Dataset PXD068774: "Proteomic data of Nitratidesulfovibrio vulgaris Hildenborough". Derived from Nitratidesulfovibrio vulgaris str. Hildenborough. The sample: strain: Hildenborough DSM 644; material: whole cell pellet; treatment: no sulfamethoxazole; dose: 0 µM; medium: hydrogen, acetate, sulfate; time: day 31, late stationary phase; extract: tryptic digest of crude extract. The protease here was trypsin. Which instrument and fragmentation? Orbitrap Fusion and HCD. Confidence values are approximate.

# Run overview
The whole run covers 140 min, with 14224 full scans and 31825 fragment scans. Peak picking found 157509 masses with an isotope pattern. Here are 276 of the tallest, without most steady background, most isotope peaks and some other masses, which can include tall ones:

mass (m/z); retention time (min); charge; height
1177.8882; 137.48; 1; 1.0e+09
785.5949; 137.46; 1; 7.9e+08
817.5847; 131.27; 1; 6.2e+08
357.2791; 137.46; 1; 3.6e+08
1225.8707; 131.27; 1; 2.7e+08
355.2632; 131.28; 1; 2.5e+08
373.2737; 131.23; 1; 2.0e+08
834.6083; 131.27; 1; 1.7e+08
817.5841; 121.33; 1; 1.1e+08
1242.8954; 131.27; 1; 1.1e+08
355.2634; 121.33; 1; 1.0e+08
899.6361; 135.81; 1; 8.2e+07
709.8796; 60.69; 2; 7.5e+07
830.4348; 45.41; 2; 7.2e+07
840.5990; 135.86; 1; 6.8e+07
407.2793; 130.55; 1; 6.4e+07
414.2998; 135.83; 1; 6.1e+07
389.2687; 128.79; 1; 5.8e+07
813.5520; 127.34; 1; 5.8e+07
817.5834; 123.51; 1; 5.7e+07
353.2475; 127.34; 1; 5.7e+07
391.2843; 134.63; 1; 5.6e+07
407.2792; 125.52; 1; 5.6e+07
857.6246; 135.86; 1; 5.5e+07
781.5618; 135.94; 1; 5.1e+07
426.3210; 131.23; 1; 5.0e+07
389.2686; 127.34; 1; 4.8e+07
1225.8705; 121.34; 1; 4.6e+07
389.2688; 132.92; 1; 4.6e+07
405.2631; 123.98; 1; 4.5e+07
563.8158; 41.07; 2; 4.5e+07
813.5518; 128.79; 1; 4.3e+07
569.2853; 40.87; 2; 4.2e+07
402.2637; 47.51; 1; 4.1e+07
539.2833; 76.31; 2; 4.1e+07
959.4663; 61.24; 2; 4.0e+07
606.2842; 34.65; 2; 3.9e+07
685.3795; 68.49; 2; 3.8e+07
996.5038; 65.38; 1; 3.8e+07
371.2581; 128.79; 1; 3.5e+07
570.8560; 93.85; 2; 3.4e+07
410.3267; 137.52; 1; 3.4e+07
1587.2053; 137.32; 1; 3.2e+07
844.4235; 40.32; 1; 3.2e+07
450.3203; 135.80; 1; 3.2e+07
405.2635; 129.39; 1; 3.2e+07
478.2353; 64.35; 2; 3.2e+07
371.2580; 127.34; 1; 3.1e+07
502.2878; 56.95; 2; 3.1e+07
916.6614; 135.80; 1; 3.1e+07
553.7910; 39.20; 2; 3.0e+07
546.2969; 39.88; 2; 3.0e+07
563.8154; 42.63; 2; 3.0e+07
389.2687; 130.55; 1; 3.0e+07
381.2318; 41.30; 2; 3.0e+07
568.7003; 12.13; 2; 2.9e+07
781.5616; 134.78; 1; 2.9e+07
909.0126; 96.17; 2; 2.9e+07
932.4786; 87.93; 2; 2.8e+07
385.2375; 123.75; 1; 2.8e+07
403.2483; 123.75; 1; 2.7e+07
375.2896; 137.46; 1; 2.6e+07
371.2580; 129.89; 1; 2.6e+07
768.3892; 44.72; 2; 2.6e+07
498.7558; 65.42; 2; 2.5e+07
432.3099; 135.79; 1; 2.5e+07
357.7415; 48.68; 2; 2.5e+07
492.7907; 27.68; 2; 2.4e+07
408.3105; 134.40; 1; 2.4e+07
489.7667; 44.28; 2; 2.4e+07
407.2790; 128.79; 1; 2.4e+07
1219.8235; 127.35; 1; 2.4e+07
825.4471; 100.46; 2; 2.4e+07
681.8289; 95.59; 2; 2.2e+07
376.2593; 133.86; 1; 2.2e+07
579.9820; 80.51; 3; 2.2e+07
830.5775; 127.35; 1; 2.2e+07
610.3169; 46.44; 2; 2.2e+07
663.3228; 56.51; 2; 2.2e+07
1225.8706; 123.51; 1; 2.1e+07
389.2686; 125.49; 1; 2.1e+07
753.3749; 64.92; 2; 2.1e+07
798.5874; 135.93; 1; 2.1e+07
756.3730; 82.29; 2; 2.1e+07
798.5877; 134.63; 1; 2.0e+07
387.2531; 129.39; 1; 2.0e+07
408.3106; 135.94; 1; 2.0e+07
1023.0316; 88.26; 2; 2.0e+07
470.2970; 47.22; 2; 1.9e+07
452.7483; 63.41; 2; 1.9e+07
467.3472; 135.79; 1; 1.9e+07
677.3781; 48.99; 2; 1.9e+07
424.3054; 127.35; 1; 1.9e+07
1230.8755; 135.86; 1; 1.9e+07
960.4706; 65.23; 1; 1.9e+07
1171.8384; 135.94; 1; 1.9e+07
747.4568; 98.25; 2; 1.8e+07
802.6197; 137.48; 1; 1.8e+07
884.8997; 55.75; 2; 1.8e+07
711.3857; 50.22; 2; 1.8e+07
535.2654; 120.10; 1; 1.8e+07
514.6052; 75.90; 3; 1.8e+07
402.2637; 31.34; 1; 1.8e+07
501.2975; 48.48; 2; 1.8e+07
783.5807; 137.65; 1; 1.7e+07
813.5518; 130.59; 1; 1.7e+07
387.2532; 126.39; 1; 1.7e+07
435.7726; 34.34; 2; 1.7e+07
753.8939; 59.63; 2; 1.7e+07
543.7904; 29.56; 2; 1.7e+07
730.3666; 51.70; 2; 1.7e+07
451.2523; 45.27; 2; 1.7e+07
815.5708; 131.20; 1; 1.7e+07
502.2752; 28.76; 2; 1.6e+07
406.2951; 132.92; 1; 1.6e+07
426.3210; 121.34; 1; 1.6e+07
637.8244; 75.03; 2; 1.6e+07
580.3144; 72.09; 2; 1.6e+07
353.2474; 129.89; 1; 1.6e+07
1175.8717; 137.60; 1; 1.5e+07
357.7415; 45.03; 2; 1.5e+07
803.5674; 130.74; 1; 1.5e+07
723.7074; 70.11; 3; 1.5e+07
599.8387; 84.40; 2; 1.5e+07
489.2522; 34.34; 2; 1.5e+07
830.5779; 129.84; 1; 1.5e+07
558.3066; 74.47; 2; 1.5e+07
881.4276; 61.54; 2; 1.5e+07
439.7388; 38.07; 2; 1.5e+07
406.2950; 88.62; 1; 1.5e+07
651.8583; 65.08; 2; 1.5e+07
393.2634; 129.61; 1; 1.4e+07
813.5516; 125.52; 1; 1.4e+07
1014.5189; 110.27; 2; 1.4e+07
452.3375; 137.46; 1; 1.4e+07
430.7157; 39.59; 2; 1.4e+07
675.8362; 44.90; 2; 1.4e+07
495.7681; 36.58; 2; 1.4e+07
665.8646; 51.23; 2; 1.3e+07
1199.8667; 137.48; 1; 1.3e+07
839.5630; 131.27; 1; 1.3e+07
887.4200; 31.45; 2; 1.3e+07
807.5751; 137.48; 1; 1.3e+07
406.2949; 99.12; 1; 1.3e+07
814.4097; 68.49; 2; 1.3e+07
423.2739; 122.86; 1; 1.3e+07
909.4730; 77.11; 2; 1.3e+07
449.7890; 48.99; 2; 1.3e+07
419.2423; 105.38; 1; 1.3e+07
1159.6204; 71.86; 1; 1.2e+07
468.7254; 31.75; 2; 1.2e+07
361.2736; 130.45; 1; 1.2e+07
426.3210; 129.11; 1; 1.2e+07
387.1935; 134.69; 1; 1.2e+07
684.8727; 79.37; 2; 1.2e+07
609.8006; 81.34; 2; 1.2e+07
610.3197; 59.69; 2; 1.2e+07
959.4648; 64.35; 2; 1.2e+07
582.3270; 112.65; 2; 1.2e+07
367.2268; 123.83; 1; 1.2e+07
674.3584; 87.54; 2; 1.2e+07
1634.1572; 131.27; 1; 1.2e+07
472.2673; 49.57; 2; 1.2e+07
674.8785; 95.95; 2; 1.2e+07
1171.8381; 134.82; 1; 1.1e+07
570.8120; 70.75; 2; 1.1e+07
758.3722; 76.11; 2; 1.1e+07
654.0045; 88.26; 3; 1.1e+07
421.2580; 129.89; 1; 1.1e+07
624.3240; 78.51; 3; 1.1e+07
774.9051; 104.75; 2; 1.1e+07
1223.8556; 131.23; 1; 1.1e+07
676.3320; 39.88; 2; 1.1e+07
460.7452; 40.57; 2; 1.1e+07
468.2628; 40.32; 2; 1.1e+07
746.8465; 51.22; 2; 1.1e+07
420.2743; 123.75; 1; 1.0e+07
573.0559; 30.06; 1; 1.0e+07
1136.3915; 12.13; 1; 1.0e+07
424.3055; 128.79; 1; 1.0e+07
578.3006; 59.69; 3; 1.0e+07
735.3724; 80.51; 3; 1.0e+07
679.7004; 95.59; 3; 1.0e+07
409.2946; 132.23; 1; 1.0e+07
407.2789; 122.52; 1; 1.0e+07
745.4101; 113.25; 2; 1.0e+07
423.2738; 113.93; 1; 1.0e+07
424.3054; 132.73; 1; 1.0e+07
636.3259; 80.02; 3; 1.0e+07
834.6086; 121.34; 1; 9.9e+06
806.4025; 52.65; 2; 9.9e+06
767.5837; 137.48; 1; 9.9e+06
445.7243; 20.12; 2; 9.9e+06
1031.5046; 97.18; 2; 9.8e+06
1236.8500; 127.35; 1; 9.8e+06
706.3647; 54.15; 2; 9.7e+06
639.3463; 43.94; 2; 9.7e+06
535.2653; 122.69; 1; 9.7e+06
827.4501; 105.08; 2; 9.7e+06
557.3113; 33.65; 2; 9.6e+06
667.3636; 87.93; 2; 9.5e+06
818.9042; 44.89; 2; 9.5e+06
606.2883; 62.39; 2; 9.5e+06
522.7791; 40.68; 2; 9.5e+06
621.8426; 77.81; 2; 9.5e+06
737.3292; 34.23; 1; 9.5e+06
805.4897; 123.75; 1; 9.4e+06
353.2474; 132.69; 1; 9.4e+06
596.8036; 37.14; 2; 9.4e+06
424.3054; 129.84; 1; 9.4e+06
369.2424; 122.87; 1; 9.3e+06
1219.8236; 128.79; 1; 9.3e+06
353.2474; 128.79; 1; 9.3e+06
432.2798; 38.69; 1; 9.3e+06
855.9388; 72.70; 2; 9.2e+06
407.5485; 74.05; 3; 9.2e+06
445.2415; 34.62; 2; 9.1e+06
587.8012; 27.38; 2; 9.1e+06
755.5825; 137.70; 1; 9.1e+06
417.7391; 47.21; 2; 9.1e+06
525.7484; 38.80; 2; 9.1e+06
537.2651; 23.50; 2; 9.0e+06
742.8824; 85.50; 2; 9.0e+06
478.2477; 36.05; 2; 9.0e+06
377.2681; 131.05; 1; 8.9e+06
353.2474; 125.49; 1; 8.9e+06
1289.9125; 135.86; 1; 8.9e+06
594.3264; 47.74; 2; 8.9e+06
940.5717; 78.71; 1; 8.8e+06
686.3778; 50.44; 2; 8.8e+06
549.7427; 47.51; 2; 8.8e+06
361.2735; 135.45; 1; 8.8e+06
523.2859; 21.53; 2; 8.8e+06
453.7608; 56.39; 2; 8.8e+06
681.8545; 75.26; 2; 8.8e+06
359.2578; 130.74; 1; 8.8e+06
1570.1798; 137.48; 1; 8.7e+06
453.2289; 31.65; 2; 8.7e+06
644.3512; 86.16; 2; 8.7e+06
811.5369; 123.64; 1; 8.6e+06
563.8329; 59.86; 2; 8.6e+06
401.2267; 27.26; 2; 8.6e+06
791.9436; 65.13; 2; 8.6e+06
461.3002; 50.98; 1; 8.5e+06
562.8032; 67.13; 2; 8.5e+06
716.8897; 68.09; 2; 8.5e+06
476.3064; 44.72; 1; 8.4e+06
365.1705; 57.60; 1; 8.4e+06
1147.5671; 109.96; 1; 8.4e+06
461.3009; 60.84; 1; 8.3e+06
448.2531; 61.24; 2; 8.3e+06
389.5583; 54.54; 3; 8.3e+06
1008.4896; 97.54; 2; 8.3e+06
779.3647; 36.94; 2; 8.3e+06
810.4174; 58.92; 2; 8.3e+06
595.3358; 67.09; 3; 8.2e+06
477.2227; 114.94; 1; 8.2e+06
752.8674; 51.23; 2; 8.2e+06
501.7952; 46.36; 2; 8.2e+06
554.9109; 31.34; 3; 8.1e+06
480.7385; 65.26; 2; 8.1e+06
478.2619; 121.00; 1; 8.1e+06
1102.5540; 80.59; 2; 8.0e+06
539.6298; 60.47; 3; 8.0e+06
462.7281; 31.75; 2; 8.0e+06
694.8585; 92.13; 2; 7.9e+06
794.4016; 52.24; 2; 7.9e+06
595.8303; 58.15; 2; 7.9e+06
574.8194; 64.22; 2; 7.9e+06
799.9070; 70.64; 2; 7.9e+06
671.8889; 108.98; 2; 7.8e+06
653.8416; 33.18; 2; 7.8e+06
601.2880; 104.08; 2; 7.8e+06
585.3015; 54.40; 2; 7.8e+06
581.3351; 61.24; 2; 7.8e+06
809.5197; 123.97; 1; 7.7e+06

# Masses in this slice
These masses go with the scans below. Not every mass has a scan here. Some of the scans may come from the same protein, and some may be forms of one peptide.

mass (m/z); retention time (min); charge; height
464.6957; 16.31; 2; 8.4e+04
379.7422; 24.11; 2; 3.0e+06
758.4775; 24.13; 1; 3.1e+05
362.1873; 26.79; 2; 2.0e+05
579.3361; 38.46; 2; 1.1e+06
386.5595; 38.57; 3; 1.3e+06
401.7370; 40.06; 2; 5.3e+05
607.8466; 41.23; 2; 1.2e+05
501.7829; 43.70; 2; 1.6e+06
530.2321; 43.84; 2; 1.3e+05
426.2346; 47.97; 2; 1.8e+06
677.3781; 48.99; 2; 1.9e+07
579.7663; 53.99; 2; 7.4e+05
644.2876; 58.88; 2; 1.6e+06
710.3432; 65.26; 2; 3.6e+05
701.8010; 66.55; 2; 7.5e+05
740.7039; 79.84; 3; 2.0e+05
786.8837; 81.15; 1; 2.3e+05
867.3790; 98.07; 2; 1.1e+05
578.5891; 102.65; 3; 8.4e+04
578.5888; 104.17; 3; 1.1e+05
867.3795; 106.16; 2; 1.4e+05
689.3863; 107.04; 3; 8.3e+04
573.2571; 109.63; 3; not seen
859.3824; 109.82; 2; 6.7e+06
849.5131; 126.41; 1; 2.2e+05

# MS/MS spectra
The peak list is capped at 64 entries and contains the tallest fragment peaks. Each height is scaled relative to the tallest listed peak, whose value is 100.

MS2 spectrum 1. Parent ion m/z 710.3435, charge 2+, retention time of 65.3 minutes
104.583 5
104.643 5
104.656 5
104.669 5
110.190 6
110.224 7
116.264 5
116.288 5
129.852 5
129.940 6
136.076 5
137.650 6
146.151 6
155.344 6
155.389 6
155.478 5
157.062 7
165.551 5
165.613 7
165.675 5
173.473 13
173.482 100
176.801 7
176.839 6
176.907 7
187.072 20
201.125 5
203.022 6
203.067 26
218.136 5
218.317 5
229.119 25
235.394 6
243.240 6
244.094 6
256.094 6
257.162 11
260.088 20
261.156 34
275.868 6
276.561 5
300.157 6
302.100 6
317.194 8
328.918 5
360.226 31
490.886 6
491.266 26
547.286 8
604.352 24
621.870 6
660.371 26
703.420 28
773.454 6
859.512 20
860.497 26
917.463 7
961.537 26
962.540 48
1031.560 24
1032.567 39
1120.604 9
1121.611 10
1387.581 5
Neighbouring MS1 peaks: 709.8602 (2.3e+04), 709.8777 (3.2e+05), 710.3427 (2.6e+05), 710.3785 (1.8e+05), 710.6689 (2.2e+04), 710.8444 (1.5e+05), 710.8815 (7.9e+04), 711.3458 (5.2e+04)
Peptide matches:
* SDGEGDGVVIMVGGK, almost certain, 99%
Interpreted peaks: b2 203.067 | int. GEG 244.094 | b3 260.088 | y3 261.156 | int. DGE 302.100 | y4 360.226 | y5 491.266 | y6 604.352 | y7 703.420 | y9 859.512 | y11 1031.560

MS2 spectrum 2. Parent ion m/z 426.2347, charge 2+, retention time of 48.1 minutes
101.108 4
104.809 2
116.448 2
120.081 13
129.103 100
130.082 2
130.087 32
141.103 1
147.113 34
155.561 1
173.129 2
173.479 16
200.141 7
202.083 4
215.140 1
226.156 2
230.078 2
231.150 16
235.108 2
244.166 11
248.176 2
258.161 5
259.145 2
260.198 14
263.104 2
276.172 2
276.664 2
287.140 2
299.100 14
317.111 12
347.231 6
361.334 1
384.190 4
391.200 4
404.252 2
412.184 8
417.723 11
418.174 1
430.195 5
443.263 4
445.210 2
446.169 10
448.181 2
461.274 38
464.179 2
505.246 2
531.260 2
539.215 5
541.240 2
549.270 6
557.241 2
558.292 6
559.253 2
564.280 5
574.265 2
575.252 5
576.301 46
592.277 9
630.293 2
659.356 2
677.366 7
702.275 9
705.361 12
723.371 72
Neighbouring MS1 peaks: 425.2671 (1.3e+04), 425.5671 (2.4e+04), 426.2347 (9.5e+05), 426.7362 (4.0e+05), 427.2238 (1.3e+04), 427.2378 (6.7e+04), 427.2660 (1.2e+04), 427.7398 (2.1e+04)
Peptide matches:
* KFDGGSLK, almost certain, 99%
Interpreted peaks: a1 101.108 | imm(F) 120.081 | y1-H2O 129.103 | y1-NH3 130.087 | y1 147.113 | int. GGS 202.083 | int. DGG 230.078 | int. FD-CO 235.108 | a2 248.176 | b2-H2O 258.161 | b2-NH3 259.145 | y2 260.198 | int. FD 263.104 | b2 276.172 | int. DGGS 317.111 | y3 347.231 | b3 391.200 | y4 404.252 | p-NH3++ 417.723 | y5-H2O 443.263 | y5 461.274 | b5 505.246 | y6-H2O 558.292 | a6 564.280 | b6-H2O 574.265 | b6-NH3 575.252 | y6 576.301 | b6 592.277 | a7 677.366 | b7 705.361 | y7 723.371

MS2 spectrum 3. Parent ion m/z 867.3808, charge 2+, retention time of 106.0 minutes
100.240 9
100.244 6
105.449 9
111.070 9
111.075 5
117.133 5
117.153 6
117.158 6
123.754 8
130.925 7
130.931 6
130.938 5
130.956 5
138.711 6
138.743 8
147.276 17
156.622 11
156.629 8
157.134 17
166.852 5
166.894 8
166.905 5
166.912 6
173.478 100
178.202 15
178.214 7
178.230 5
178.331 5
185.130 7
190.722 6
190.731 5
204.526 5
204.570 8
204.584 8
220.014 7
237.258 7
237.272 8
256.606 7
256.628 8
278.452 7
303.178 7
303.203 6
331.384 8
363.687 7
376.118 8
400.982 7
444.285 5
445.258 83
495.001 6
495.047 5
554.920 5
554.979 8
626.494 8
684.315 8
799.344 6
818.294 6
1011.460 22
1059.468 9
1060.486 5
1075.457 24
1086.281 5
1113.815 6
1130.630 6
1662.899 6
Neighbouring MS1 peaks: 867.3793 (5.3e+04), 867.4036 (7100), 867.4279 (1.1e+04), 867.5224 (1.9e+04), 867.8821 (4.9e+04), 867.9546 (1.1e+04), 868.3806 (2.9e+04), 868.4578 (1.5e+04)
Peptide matches:
* AIMDEVFEDFQSM[Oxidation]R, highly likely, 90%
Interpreted peaks: a2 157.134 | b2 185.130 | y5 684.315 | y6 799.344 | y8-CH4SO 1011.460 | y8 1075.457

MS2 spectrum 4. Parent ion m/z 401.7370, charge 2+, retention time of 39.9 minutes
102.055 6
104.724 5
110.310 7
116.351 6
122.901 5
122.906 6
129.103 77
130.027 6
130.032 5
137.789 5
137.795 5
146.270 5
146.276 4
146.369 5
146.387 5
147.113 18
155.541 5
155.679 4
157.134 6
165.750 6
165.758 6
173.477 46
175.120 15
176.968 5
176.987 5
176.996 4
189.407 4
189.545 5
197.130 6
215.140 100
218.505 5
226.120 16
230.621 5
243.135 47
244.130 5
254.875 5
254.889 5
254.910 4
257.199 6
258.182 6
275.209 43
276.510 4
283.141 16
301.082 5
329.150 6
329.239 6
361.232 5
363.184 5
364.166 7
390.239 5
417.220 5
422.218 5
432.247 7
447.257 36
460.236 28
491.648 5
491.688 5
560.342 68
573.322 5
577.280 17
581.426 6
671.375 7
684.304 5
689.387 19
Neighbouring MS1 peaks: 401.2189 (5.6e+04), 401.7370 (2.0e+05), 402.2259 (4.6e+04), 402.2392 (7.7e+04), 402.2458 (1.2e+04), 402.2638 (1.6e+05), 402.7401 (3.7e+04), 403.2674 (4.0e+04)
Peptide matches:
* LEIGDKK, almost certain, 99%
Interpreted peaks: imm(E) 102.055 | y1-H2O 129.103 | y1 147.113 | a2 215.140 | b2 243.135 | int. DK 244.130 | y2-H2O 257.199 | y2-NH3 258.182 | y2 275.209 | y3 390.239 | y4 447.257 | y5 560.342 | y6-H2O 671.375 | y6 689.387

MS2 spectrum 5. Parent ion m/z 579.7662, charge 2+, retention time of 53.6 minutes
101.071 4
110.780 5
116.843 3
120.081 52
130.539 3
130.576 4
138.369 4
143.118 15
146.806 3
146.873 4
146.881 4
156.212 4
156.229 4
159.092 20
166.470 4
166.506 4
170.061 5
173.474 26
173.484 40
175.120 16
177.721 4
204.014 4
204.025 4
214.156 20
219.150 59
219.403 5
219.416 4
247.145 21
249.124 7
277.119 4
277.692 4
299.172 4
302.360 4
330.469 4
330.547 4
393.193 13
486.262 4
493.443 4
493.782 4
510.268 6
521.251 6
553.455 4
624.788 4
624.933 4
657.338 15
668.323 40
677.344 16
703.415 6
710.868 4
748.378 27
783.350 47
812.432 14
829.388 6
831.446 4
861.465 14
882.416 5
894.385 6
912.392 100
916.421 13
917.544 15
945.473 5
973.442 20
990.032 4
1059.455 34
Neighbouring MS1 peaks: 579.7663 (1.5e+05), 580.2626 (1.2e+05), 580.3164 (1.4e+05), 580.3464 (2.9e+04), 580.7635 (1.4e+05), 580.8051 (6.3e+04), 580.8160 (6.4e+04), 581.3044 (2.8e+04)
Peptide matches:
* VFEDFQSMR, almost certain, 99%
Interpreted peaks: imm(Q) 101.071 | imm(F) 120.081 | y1 175.120 | a2 219.150 | b2 247.145 | int. FE-CO 249.124 | int. FE 277.119 | y3 393.193 | y4 521.251 | y5 668.323 | y6 783.350 | y7-H2O 894.385 | y7 912.392 | y8 1059.455

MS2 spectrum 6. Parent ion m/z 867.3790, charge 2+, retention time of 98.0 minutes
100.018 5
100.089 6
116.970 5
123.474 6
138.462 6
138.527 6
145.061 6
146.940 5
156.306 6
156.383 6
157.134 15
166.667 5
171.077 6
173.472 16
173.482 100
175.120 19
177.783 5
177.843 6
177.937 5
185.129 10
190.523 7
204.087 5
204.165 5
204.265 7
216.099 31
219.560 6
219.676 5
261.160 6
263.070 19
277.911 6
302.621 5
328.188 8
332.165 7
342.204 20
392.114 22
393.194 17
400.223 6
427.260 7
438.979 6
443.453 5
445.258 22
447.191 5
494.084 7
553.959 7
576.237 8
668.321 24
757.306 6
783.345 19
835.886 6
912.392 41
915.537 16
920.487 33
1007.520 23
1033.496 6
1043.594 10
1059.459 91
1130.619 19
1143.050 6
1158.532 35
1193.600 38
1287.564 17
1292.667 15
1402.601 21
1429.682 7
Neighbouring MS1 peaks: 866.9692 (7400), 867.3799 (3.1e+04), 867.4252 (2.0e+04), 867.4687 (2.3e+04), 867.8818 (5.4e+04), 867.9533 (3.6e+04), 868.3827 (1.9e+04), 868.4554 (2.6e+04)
Compared with scan 5, this peptide measures about 575.23 Da heavier. The peaks in common include that scan's y1, y3, y5, y6, y7 and y8.
Peptide matches:
* AIM[Oxidation]DEVFEDFQSMR, almost certain, 99%
Interpreted peaks: a2 157.134 | y1 175.120 | b2 185.129 | b3 332.165 | int. M[Oxidation]DE 392.114 | y3 393.194 | b4 447.191 | b5 576.237 | y5 668.321 | y6 783.345 | y7 912.392 | y8 1059.459 | y9 1158.532 | y10 1287.564 | y11 1402.601
Looks chimeric with: IDIVVWSPEIATYAR, 2+, precursor 866.97. Ions: b3 342.204 | y8 920.487 | y9 1007.520 | y10 1193.600 | y11 1292.667

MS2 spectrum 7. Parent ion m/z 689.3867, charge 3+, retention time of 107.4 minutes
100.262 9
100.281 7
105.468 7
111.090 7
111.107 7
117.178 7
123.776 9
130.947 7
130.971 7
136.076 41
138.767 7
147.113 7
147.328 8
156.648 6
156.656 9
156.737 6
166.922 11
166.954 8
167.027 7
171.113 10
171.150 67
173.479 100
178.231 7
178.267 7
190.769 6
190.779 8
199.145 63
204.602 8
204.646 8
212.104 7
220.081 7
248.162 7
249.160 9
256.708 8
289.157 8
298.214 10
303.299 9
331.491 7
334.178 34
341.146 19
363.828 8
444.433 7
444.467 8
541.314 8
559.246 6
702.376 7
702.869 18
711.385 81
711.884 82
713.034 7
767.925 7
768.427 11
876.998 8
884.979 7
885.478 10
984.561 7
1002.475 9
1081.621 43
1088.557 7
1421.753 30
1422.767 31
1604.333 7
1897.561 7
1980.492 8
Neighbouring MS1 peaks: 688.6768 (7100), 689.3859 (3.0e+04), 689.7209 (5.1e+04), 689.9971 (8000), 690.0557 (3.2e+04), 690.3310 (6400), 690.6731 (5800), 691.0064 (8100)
Peptide matches:
* VVVAYIPNEPPRWPSLTK, highly likely, 90%
Interpreted peaks: imm(Y) 136.076 | y1 147.113 | a2 171.150 | b2 199.145 | y2 248.162 | b3 298.214 | int. VAY 334.178 | int. PNE 341.146 | y9++ 541.314 | y12-H2O++ 702.376 | y12-NH3++ 702.869 | y12++ 711.385 | y12++ iso1 711.884 | y13++ 767.925 | y13++ iso1 768.427 | y15++ 884.979 | y15++ iso1 885.478 | y8 984.561 | y9 1081.621 | y12 1421.753 | y12 iso1 1422.767

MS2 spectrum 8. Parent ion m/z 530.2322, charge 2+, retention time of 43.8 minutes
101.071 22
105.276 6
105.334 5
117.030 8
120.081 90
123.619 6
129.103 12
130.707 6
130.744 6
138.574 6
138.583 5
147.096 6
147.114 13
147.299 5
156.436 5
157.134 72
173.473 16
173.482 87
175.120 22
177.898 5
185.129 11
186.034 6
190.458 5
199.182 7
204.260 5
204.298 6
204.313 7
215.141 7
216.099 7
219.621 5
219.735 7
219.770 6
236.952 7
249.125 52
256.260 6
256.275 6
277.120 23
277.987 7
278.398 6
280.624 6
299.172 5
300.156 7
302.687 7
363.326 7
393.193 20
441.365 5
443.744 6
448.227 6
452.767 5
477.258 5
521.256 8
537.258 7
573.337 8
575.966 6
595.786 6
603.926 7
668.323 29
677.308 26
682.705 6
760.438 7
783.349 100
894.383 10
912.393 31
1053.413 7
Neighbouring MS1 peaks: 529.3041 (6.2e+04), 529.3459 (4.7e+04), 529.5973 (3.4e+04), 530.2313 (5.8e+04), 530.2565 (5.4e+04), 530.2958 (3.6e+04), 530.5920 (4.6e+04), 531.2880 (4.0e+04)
Relative to scan 5, the neutral mass is about 99.07 Da lighter. The peaks in common include that scan's y1, y3, y4, y5, y6 and y7.
Peptide matches:
* FEDFQSMR, almost certain, 99%
Interpreted peaks: imm(Q) 101.071 | imm(F) 120.081 | y1 175.120 | int. QS 216.099 | a2 249.125 | b2 277.120 | y3 393.193 | y4 521.256 | y5 668.323 | y6 783.349 | y7-H2O 894.383 | y7 912.393

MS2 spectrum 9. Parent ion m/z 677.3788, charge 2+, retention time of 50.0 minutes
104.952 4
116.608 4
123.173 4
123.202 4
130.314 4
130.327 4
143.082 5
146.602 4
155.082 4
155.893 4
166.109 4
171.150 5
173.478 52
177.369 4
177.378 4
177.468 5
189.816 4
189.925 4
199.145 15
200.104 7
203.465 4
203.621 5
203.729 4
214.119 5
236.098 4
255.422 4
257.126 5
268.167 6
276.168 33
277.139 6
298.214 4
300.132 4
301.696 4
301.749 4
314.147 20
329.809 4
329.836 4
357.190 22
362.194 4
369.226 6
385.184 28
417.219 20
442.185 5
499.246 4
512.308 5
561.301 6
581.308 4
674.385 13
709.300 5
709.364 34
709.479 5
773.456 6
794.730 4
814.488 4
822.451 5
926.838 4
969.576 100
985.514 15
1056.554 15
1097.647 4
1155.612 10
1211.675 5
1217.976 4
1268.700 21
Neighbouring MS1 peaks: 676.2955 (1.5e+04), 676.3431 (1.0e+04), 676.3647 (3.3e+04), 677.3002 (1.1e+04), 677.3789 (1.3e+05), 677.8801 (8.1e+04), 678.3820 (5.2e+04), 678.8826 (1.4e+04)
Relative to scan 7, the neutral mass is about 712.40 Da lighter. Shared peaks include scan 7's b2 and b3. Shifted by that mass: that scan's y9 to 369.226 (y3 here), y12 to 709.364 (y6 here).
Peptide matches:
* VVVAYIPNEPPR, almost certain, 99%
Interpreted peaks: a2 171.150 | b2 199.145 | b3 298.214 | y3 369.226 | y6 709.364 | y7 822.451 | y8 985.514 | y9 1056.554 | y10 1155.612

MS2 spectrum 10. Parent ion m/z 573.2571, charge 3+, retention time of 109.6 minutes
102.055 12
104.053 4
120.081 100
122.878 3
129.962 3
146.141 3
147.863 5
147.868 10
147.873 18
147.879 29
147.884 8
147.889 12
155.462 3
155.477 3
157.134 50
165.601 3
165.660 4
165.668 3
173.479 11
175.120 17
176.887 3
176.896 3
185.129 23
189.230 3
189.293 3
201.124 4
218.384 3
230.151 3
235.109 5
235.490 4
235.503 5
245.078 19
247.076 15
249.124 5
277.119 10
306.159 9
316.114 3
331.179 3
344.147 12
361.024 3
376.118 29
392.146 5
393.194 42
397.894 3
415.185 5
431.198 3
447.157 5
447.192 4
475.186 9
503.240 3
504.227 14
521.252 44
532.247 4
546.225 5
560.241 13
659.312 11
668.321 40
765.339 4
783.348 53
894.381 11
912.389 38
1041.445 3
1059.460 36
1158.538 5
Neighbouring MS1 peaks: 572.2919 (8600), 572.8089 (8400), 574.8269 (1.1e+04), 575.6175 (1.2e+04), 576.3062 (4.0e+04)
Relative to scan 6, this peptide measures about 15.99 Da lighter. Shared peaks include that scan's b2, y1, y3, y5, y6, y7, y8 and y9. Moved by the same mass: that scan's b4 to 431.198, b5 to 560.241.
Peptide matches:
* AIMDEVFEDFQSMR, almost certain, 99%
Interpreted peaks: imm(E) 102.055 | imm(M) 104.053 | imm(F) 120.081 | a2 157.134 | y1 175.120 | b2 185.129 | int. DE 245.078 | int. MD 247.076 | int. FE-CO 249.124 | int. FE 277.119 | y2 306.159 | int. DEV 344.147 | int. MDE 376.118 | int. FED 392.146 | y3 393.194 | b4 431.198 | int. MDEV 475.186 | y4-H2O 503.240 | y4-NH3 504.227 | y4 521.252 | a5 532.247 | b5 560.241 | b6 659.312 | y5 668.321 | y6-H2O 765.339 | y6 783.348 | y7-H2O 894.381 | y7 912.389 | y8-H2O 1041.445 | y8 1059.460 | y9 1158.538

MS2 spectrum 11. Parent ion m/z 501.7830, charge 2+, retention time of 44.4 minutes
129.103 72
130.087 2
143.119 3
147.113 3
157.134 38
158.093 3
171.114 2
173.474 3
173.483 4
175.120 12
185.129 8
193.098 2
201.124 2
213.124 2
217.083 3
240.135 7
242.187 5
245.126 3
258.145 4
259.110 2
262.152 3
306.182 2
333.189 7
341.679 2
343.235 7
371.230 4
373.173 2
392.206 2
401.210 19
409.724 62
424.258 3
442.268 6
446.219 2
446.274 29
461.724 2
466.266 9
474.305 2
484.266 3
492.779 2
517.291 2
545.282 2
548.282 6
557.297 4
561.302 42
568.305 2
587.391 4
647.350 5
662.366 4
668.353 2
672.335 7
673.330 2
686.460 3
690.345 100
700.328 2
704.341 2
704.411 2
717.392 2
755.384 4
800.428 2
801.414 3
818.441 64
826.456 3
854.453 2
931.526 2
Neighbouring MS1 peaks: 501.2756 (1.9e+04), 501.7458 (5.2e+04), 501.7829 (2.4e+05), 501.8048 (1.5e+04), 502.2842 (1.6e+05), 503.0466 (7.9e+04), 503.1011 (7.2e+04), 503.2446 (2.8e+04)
Peptide matches:
* ALKEDLASR, almost certain, 99%
Interpreted peaks: a2 157.134 | y1-NH3 158.093 | y1 175.120 | b2 185.129 | b4-NH3++ 213.124 | int. KE-H2O 240.135 | int. LK 242.187 | y2-NH3 245.126 | int. KE 258.145 | y2 262.152 | y3 333.189 | int. LKE 371.230 | int. KED 373.173 | y7-NH3++ 401.210 | y7++ 409.724 | b4-H2O 424.258 | b4 442.268 | y4 446.274 | y8++ 466.266 | p-H2O++ 492.779 | b5 557.297 | y5 561.302 | y6-H2O 672.335 | y6 690.345 | y7-H2O 800.428 | y7-NH3 801.414 | y7 818.441 | y8 931.526

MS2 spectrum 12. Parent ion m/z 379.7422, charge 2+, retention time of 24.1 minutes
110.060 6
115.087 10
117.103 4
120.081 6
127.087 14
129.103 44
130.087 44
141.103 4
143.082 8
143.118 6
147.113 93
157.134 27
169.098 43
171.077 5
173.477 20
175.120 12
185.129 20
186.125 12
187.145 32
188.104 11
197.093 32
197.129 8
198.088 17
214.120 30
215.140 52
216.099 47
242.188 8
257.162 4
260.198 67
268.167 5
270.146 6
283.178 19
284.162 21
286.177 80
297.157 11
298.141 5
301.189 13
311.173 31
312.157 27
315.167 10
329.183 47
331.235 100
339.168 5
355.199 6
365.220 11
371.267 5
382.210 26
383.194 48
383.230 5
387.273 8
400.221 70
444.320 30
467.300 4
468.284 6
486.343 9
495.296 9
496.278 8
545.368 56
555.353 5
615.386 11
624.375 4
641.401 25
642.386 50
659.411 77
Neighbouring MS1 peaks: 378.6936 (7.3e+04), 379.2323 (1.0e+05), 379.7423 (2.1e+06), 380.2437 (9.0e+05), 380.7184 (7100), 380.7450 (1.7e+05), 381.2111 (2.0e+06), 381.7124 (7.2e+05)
Peptide matches:
* VNTIAIK, almost certain, 99%
Interpreted peaks: y1-H2O 129.103 | y1-NH3 130.087 | y1 147.113 | int. IA-CO 157.134 | int. IA 185.129 | a2 186.125 | int. TI-CO 187.145 | int. NT-CO 188.104 | b2-NH3 197.093 | int. TI-H2O 197.129 | int. NT-H2O 198.088 | b2 214.120 | int. TI 215.140 | int. NT 216.099 | y2-H2O 242.188 | y2 260.198 | int. TIA-H2O 268.167 | int. TIA 286.177 | b3-H2O 297.157 | b3-NH3 298.141 | int. NTI-H2O 311.173 | b3 315.167 | int. NTI 329.183 | y3 331.235 | int. NTIA 400.221 | y4 444.320 | y5 545.368 | y6-H2O 641.401 | y6-NH3 642.386 | y6 659.411

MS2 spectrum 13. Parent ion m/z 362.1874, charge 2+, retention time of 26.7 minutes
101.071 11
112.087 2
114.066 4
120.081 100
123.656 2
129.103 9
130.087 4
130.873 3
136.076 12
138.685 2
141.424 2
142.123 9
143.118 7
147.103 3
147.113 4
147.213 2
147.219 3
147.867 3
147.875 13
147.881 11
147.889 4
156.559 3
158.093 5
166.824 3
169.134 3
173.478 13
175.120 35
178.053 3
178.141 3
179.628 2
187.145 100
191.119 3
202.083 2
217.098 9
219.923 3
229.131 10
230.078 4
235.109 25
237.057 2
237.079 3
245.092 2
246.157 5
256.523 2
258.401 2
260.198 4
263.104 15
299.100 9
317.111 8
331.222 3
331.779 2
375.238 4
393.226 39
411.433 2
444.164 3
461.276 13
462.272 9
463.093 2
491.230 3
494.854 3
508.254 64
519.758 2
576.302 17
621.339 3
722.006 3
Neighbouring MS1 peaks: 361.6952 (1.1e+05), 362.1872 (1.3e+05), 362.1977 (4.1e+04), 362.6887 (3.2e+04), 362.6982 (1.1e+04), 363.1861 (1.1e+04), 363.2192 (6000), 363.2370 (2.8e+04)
Relative to scan 2, the neutral mass is about 128.09 Da lighter. Recurring here: scan 2's y1, y2, y5 and y6. Shifted by that mass: that scan's b3 to 263.104 (b2 here).
Peptide matches:
* FDGGSLK, highly likely, 90%
Interpreted peaks: imm(F) 120.081 | y1-H2O 129.103 | y1-NH3 130.087 | y1 147.113 | int. GGS 202.083 | int. DGG 230.078 | a2 235.109 | b2-H2O 245.092 | y2 260.198 | b2 263.104 | int. DGGS 317.111 | y5 461.276 | y6 576.302

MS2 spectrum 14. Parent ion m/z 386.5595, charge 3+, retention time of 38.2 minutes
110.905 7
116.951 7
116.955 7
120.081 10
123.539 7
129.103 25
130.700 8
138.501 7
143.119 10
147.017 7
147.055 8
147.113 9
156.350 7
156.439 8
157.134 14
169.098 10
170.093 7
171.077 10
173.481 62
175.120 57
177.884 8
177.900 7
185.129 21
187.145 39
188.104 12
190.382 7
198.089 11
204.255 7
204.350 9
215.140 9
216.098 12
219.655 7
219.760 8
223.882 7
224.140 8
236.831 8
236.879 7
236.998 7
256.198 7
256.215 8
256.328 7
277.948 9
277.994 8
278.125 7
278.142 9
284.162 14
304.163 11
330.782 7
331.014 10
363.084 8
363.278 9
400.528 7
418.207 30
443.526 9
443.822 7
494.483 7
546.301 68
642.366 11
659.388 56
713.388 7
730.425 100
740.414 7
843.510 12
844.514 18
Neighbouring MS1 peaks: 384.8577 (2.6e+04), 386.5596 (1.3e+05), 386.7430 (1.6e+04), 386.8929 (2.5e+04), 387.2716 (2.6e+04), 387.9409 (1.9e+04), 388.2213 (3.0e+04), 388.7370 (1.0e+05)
Against scan 12, this peptide measures about 399.19 Da heavier. Moved by the same mass: scan 12's y1 to 546.301 (y4 here), y2 to 659.388 (y5 here), y3 to 730.425 (y6 here), y4 to 843.510 (y7 here).
Peptide matches:
* VNTIAIKNER, almost certain, 99%
Interpreted peaks: y1 175.120 | y2 304.163 | y3 418.207 | y4 546.301 | y5-NH3 642.366 | y5 659.388 | y6 730.425 | y7 843.510

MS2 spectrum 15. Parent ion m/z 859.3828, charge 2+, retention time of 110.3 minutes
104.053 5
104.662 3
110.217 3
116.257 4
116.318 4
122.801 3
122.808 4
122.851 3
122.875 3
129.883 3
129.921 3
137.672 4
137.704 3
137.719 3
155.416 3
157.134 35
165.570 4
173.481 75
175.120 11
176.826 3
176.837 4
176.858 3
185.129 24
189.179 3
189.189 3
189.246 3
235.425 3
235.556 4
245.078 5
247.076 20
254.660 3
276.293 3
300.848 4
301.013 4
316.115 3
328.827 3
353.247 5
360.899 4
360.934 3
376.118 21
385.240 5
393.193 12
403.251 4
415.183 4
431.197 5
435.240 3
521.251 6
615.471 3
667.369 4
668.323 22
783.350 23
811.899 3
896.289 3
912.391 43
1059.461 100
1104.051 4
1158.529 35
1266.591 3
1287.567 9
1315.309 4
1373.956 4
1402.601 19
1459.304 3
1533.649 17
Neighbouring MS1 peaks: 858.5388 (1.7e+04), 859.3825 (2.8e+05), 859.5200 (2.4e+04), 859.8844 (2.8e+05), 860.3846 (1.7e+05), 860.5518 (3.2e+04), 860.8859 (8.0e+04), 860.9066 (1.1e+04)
The same neutral mass as scan 10, at another charge. The peaks in common include that scan's y1, y3, y4, y5, y6, y7, y8 and y9.
Peptide matches:
* AIMDEVFEDFQSMR, almost certain, 99%
Interpreted peaks: imm(M) 104.053 | a2 157.134 | y1 175.120 | b2 185.129 | int. DE 245.078 | int. MD 247.076 | int. MDE 376.118 | y3 393.193 | b4 431.197 | y4 521.251 | y5 668.323 | y6 783.350 | y7 912.391 | y8 1059.461 | y9 1158.529 | y10 1287.567 | y11 1402.601 | y12 1533.649

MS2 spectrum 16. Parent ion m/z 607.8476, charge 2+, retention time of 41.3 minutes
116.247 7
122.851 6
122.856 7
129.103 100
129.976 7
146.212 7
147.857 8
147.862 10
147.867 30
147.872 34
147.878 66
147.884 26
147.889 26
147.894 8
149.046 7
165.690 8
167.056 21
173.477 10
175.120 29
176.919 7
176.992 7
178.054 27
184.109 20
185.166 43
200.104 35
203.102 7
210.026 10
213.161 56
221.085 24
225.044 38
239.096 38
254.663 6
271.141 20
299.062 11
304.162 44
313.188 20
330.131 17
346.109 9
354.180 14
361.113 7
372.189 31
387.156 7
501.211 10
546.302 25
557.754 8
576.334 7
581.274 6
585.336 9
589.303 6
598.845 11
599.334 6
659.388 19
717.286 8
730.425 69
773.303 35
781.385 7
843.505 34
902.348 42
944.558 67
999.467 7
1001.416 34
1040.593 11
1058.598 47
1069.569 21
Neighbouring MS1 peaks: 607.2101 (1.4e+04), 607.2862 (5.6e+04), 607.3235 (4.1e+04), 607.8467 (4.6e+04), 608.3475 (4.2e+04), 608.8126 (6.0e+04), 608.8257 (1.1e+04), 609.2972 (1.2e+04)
Compared with scan 14, this peptide measures about 57.02 Da heavier. Recurring here: scan 14's y1, y2, y4, y5, y6 and y7.
Peptide matches:
* [Carbamidomethyl]-VNTIAIKNER, highly likely, 85%
Interpreted peaks: a1 129.103 | y1 175.120 | b2 271.141 | y2 304.162 | b3-H2O 354.180 | b3 372.189 | y4 546.302 | p-H2O++ 598.845 | p-NH3++ 599.334 | y5 659.388 | y6 730.425 | y7 843.505 | y8 944.558 | y9 1058.598

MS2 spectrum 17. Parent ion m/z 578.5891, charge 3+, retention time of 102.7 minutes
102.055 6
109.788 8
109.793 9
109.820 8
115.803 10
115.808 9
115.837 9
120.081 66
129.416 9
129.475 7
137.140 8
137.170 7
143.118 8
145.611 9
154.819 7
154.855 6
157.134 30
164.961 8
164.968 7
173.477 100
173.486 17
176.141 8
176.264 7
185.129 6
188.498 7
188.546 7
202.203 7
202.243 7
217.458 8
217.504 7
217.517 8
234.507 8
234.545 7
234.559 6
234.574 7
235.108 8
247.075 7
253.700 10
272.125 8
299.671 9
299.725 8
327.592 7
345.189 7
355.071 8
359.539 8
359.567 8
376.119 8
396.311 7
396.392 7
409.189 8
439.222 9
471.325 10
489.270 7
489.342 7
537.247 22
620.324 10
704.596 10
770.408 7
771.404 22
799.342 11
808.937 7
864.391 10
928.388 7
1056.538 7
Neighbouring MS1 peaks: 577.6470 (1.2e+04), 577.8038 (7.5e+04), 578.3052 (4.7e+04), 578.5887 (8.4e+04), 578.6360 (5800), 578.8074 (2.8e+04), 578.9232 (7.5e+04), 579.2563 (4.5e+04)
Relative to scan 15, this peptide measures about 15.99 Da heavier. The peaks in common include that scan's b2. Moved by the same mass: scan 15's y3 to 409.189, y4 to 537.247, y6 to 799.342, y7 to 928.388.
Peptide matches:
* AIMDEVFEDFQSM[Oxidation]R, highly likely, 90%
Interpreted peaks: imm(E) 102.055 | imm(F) 120.081 | a2 157.134 | b2 185.129 | y3-CH4SO 345.189 | int. MDE 376.119 | y3 409.189 | y4 537.247 | y6 799.342 | y7-CH4SO 864.391 | y7 928.388

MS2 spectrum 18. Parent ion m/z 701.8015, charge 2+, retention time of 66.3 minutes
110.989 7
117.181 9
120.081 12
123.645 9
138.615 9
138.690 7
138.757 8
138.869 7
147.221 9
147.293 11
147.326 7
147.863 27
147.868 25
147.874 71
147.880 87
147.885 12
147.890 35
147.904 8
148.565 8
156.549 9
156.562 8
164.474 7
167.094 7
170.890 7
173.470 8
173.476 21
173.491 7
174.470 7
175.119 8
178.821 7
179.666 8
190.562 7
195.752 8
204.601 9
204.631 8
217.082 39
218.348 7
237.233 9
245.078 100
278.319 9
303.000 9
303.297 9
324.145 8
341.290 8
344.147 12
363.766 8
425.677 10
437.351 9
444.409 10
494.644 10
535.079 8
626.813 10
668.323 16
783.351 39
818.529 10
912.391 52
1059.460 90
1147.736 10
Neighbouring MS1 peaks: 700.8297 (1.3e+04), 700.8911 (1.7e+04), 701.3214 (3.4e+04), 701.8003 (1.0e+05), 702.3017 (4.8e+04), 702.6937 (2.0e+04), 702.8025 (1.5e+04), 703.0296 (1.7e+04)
Relative to scan 5, this peptide measures about 244.07 Da heavier. The peaks in common include scan 5's y1, y5, y6, y7 and y8.
Peptide matches:
* DEVFEDFQSMR, almost certain, 99%
Interpreted peaks: imm(F) 120.081 | y1 175.119 | a2 217.082 | b2 245.078 | b3 344.147 | y5 668.323 | y6 783.351 | y7 912.391 | y8 1059.460

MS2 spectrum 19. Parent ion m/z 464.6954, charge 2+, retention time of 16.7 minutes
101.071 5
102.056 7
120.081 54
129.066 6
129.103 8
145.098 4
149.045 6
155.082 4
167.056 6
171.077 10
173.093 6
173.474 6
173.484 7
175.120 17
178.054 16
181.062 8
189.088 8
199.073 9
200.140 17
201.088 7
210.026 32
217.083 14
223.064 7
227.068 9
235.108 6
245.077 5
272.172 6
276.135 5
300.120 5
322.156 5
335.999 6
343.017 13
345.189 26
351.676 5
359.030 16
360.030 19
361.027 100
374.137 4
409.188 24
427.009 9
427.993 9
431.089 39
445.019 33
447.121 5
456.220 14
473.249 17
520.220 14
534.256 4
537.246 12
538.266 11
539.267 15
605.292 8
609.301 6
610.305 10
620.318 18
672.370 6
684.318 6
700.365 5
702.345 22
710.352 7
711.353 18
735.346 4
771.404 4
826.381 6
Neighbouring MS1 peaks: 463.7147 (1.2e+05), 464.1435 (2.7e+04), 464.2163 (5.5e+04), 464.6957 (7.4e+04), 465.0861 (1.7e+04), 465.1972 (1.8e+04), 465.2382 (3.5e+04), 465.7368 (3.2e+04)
Peptide matches:
* EDFQSM[Oxidation]R, highly likely, 90%
Interpreted peaks: imm(Q) 101.071 | a1 102.056 | imm(F) 120.081 | y1 175.120 | a2 217.083 | b2-H2O 227.068 | b2 245.077 | y2 322.156 | y3-CH4SO 345.189 | b3-H2O 374.137 | y3 409.188 | y4-CH4SO 473.249 | y4-NH3 520.220 | y4 537.246 | y5-CH4SO 620.318 | y5 684.318 | y6-CH4SO 735.346

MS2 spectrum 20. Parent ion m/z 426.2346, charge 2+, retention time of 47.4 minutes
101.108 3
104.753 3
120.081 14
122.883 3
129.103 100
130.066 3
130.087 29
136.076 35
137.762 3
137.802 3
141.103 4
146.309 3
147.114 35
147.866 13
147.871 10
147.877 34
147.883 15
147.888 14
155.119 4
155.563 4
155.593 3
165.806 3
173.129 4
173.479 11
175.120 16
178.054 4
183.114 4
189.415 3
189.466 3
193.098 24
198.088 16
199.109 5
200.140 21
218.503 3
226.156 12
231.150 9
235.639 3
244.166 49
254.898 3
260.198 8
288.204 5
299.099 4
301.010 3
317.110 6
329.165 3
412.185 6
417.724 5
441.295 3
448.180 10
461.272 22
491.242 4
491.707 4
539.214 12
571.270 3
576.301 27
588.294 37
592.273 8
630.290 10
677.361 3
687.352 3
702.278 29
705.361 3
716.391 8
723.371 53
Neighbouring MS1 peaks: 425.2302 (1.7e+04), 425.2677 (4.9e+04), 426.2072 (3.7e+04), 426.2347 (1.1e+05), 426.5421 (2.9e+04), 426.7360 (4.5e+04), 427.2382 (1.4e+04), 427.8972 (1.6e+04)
Same precursor as scan 2. The peaks in common include scan 2's b6, b7, y1, y2, y5, y6 and y7.
Peptide matches:
* KFDGGSLK, almost certain, 99%
Interpreted peaks: a1 101.108 | imm(F) 120.081 | y1-H2O 129.103 | y1-NH3 130.087 | y1 147.114 | y2 260.198 | int. DGGS 317.110 | p-NH3++ 417.724 | y5 461.272 | y6 576.301 | b6 592.273 | a7 677.361 | b7-H2O 687.352 | b7 705.361 | y7 723.371

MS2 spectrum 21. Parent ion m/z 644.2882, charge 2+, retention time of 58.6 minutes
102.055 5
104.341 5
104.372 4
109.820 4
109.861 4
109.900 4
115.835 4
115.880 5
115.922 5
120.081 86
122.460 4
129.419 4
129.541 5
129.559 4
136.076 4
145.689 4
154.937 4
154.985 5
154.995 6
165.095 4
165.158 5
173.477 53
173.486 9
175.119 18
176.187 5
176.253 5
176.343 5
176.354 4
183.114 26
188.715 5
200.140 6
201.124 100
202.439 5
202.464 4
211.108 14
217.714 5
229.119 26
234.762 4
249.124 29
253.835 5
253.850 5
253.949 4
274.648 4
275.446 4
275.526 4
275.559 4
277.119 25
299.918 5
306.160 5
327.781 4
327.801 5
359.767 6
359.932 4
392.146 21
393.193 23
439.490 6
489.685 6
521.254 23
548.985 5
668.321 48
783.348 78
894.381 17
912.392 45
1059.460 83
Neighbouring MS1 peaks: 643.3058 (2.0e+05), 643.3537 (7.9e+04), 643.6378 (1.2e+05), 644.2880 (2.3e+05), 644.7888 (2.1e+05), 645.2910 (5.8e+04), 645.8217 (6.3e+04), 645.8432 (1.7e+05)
Compared with scan 18, this peptide measures about 115.03 Da lighter. Shared peaks include that scan's y1, y5, y6, y7 and y8. Shifted by that mass: scan 18's b3 to 229.119 (b2 here).
Peptide matches:
* EVFEDFQSMR, almost certain, 99%
Interpreted peaks: a1 102.055 | imm(F) 120.081 | y1 175.119 | a2 201.124 | b2-H2O 211.108 | b2 229.119 | int. FE-CO 249.124 | int. FE 277.119 | y2 306.160 | int. FED 392.146 | y3 393.193 | y4 521.254 | y5 668.321 | y6 783.348 | y7-H2O 894.381 | y7 912.392 | y8 1059.460

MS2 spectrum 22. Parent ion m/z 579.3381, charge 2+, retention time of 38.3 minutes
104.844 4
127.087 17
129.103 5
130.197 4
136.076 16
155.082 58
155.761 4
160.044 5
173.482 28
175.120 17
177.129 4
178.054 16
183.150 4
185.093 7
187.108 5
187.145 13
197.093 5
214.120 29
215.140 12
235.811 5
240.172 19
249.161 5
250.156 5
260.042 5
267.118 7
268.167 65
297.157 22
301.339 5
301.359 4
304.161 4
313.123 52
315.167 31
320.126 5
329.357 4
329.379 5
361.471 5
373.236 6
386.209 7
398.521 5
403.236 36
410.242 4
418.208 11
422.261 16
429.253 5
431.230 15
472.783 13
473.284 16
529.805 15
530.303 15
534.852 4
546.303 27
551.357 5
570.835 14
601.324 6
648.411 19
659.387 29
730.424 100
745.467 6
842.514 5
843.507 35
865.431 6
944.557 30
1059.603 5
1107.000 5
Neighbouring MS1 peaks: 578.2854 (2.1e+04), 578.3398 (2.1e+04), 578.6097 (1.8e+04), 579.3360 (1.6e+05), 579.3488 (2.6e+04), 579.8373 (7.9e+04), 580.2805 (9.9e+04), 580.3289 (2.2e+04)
The same neutral mass as scan 14, at another charge and at about the same time. The peaks in common include scan 14's y1, y2, y3, y4, y5, y6 and y7.
Peptide matches:
* VNTIAIKNER, almost certain, 99%
Interpreted peaks: y1 175.120 | int. TI-CO 187.145 | b2-NH3 197.093 | b2 214.120 | int. TI 215.140 | b3-H2O 297.157 | y2 304.161 | b3 315.167 | b4-H2O 410.242 | y3 418.208 | y7++ 422.261 | y8++ 472.783 | y9++ 529.805 | y9++ iso1 530.303 | y4 546.303 | y5 659.387 | y6 730.424 | y7 843.507 | y8 944.557

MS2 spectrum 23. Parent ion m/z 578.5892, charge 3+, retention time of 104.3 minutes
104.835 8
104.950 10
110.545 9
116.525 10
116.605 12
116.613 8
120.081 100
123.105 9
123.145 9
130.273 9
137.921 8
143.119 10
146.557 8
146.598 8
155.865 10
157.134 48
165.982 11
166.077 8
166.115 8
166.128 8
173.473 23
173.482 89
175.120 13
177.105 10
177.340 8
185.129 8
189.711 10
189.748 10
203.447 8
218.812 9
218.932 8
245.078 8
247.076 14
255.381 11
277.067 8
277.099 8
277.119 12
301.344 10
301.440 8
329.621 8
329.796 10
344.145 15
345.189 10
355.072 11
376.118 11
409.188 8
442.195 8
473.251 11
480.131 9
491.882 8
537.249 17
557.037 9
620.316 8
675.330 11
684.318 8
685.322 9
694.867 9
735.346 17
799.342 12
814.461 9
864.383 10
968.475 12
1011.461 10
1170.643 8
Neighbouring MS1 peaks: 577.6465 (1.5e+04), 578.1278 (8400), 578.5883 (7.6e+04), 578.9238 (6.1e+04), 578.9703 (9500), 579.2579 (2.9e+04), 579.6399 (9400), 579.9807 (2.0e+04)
Same precursor as scan 17, but 2 min later. The peaks in common include scan 17's b2, y3, y4 and y6.
Peptide matches:
* AIMDEVFEDFQSM[Oxidation]R, highly likely, 90%
Interpreted peaks: imm(F) 120.081 | a2 157.134 | y1 175.120 | b2 185.129 | int. DEV 344.145 | y3-CH4SO 345.189 | int. MDE 376.118 | y3 409.188 | y4-CH4SO 473.251 | y4 537.249 | y5-CH4SO 620.316 | y5 684.318 | y6-CH4SO 735.346 | y6 799.342 | y7-CH4SO 864.383 | y8-CH4SO 1011.461

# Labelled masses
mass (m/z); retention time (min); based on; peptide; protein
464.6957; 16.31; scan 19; EDFQSM[Oxidation]R; dsvB
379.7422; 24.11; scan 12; VNTIAIK; dsvB
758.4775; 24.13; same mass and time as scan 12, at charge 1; VNTIAIK; dsvB
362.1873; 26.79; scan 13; FDGGSLK; dsvB
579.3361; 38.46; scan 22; VNTIAIKNER; dsvB
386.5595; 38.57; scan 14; VNTIAIKNER; dsvB
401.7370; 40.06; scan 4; LEIGDKK; dsvB
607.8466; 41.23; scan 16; [Carbamidomethyl]-VNTIAIKNER; dsvB
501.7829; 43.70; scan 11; ALKEDLASR; dsvB
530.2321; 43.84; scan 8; FEDFQSMR; dsvB
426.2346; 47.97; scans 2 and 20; KFDGGSLK; dsvB
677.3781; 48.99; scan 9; VVVAYIPNEPPR; dsvB
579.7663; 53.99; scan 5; VFEDFQSMR; dsvB
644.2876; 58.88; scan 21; EVFEDFQSMR; dsvB
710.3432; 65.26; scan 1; SDGEGDGVVIMVGGK; dsvB
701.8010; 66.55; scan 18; DEVFEDFQSMR; dsvB
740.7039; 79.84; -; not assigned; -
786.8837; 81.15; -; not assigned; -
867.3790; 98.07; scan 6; AIM[Oxidation]DEVFEDFQSMR; dsvB
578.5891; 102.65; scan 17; AIMDEVFEDFQSM[Oxidation]R; dsvB
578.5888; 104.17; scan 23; AIMDEVFEDFQSM[Oxidation]R; dsvB
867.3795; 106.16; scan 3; AIMDEVFEDFQSM[Oxidation]R; dsvB
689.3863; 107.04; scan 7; VVVAYIPNEPPRWPSLTK; dsvB
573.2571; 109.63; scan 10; AIMDEVFEDFQSMR; dsvB
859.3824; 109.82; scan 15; AIMDEVFEDFQSMR; dsvB
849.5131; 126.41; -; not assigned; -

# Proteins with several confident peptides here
- Scans 1, 2, 3, 4, 5, 6, 7, 8, 9, 10, 11, 12, 13, 14, 15, 16, 17, 18, 19, 20, 21, 22 and 23: 15 peptides of Sulfite reductase, dissimilatory-type subunit beta (dsvB, P45575). These scans cover residues 113-129, 164-177, 241-257, 274-288 and 301-318 of its 381 residues.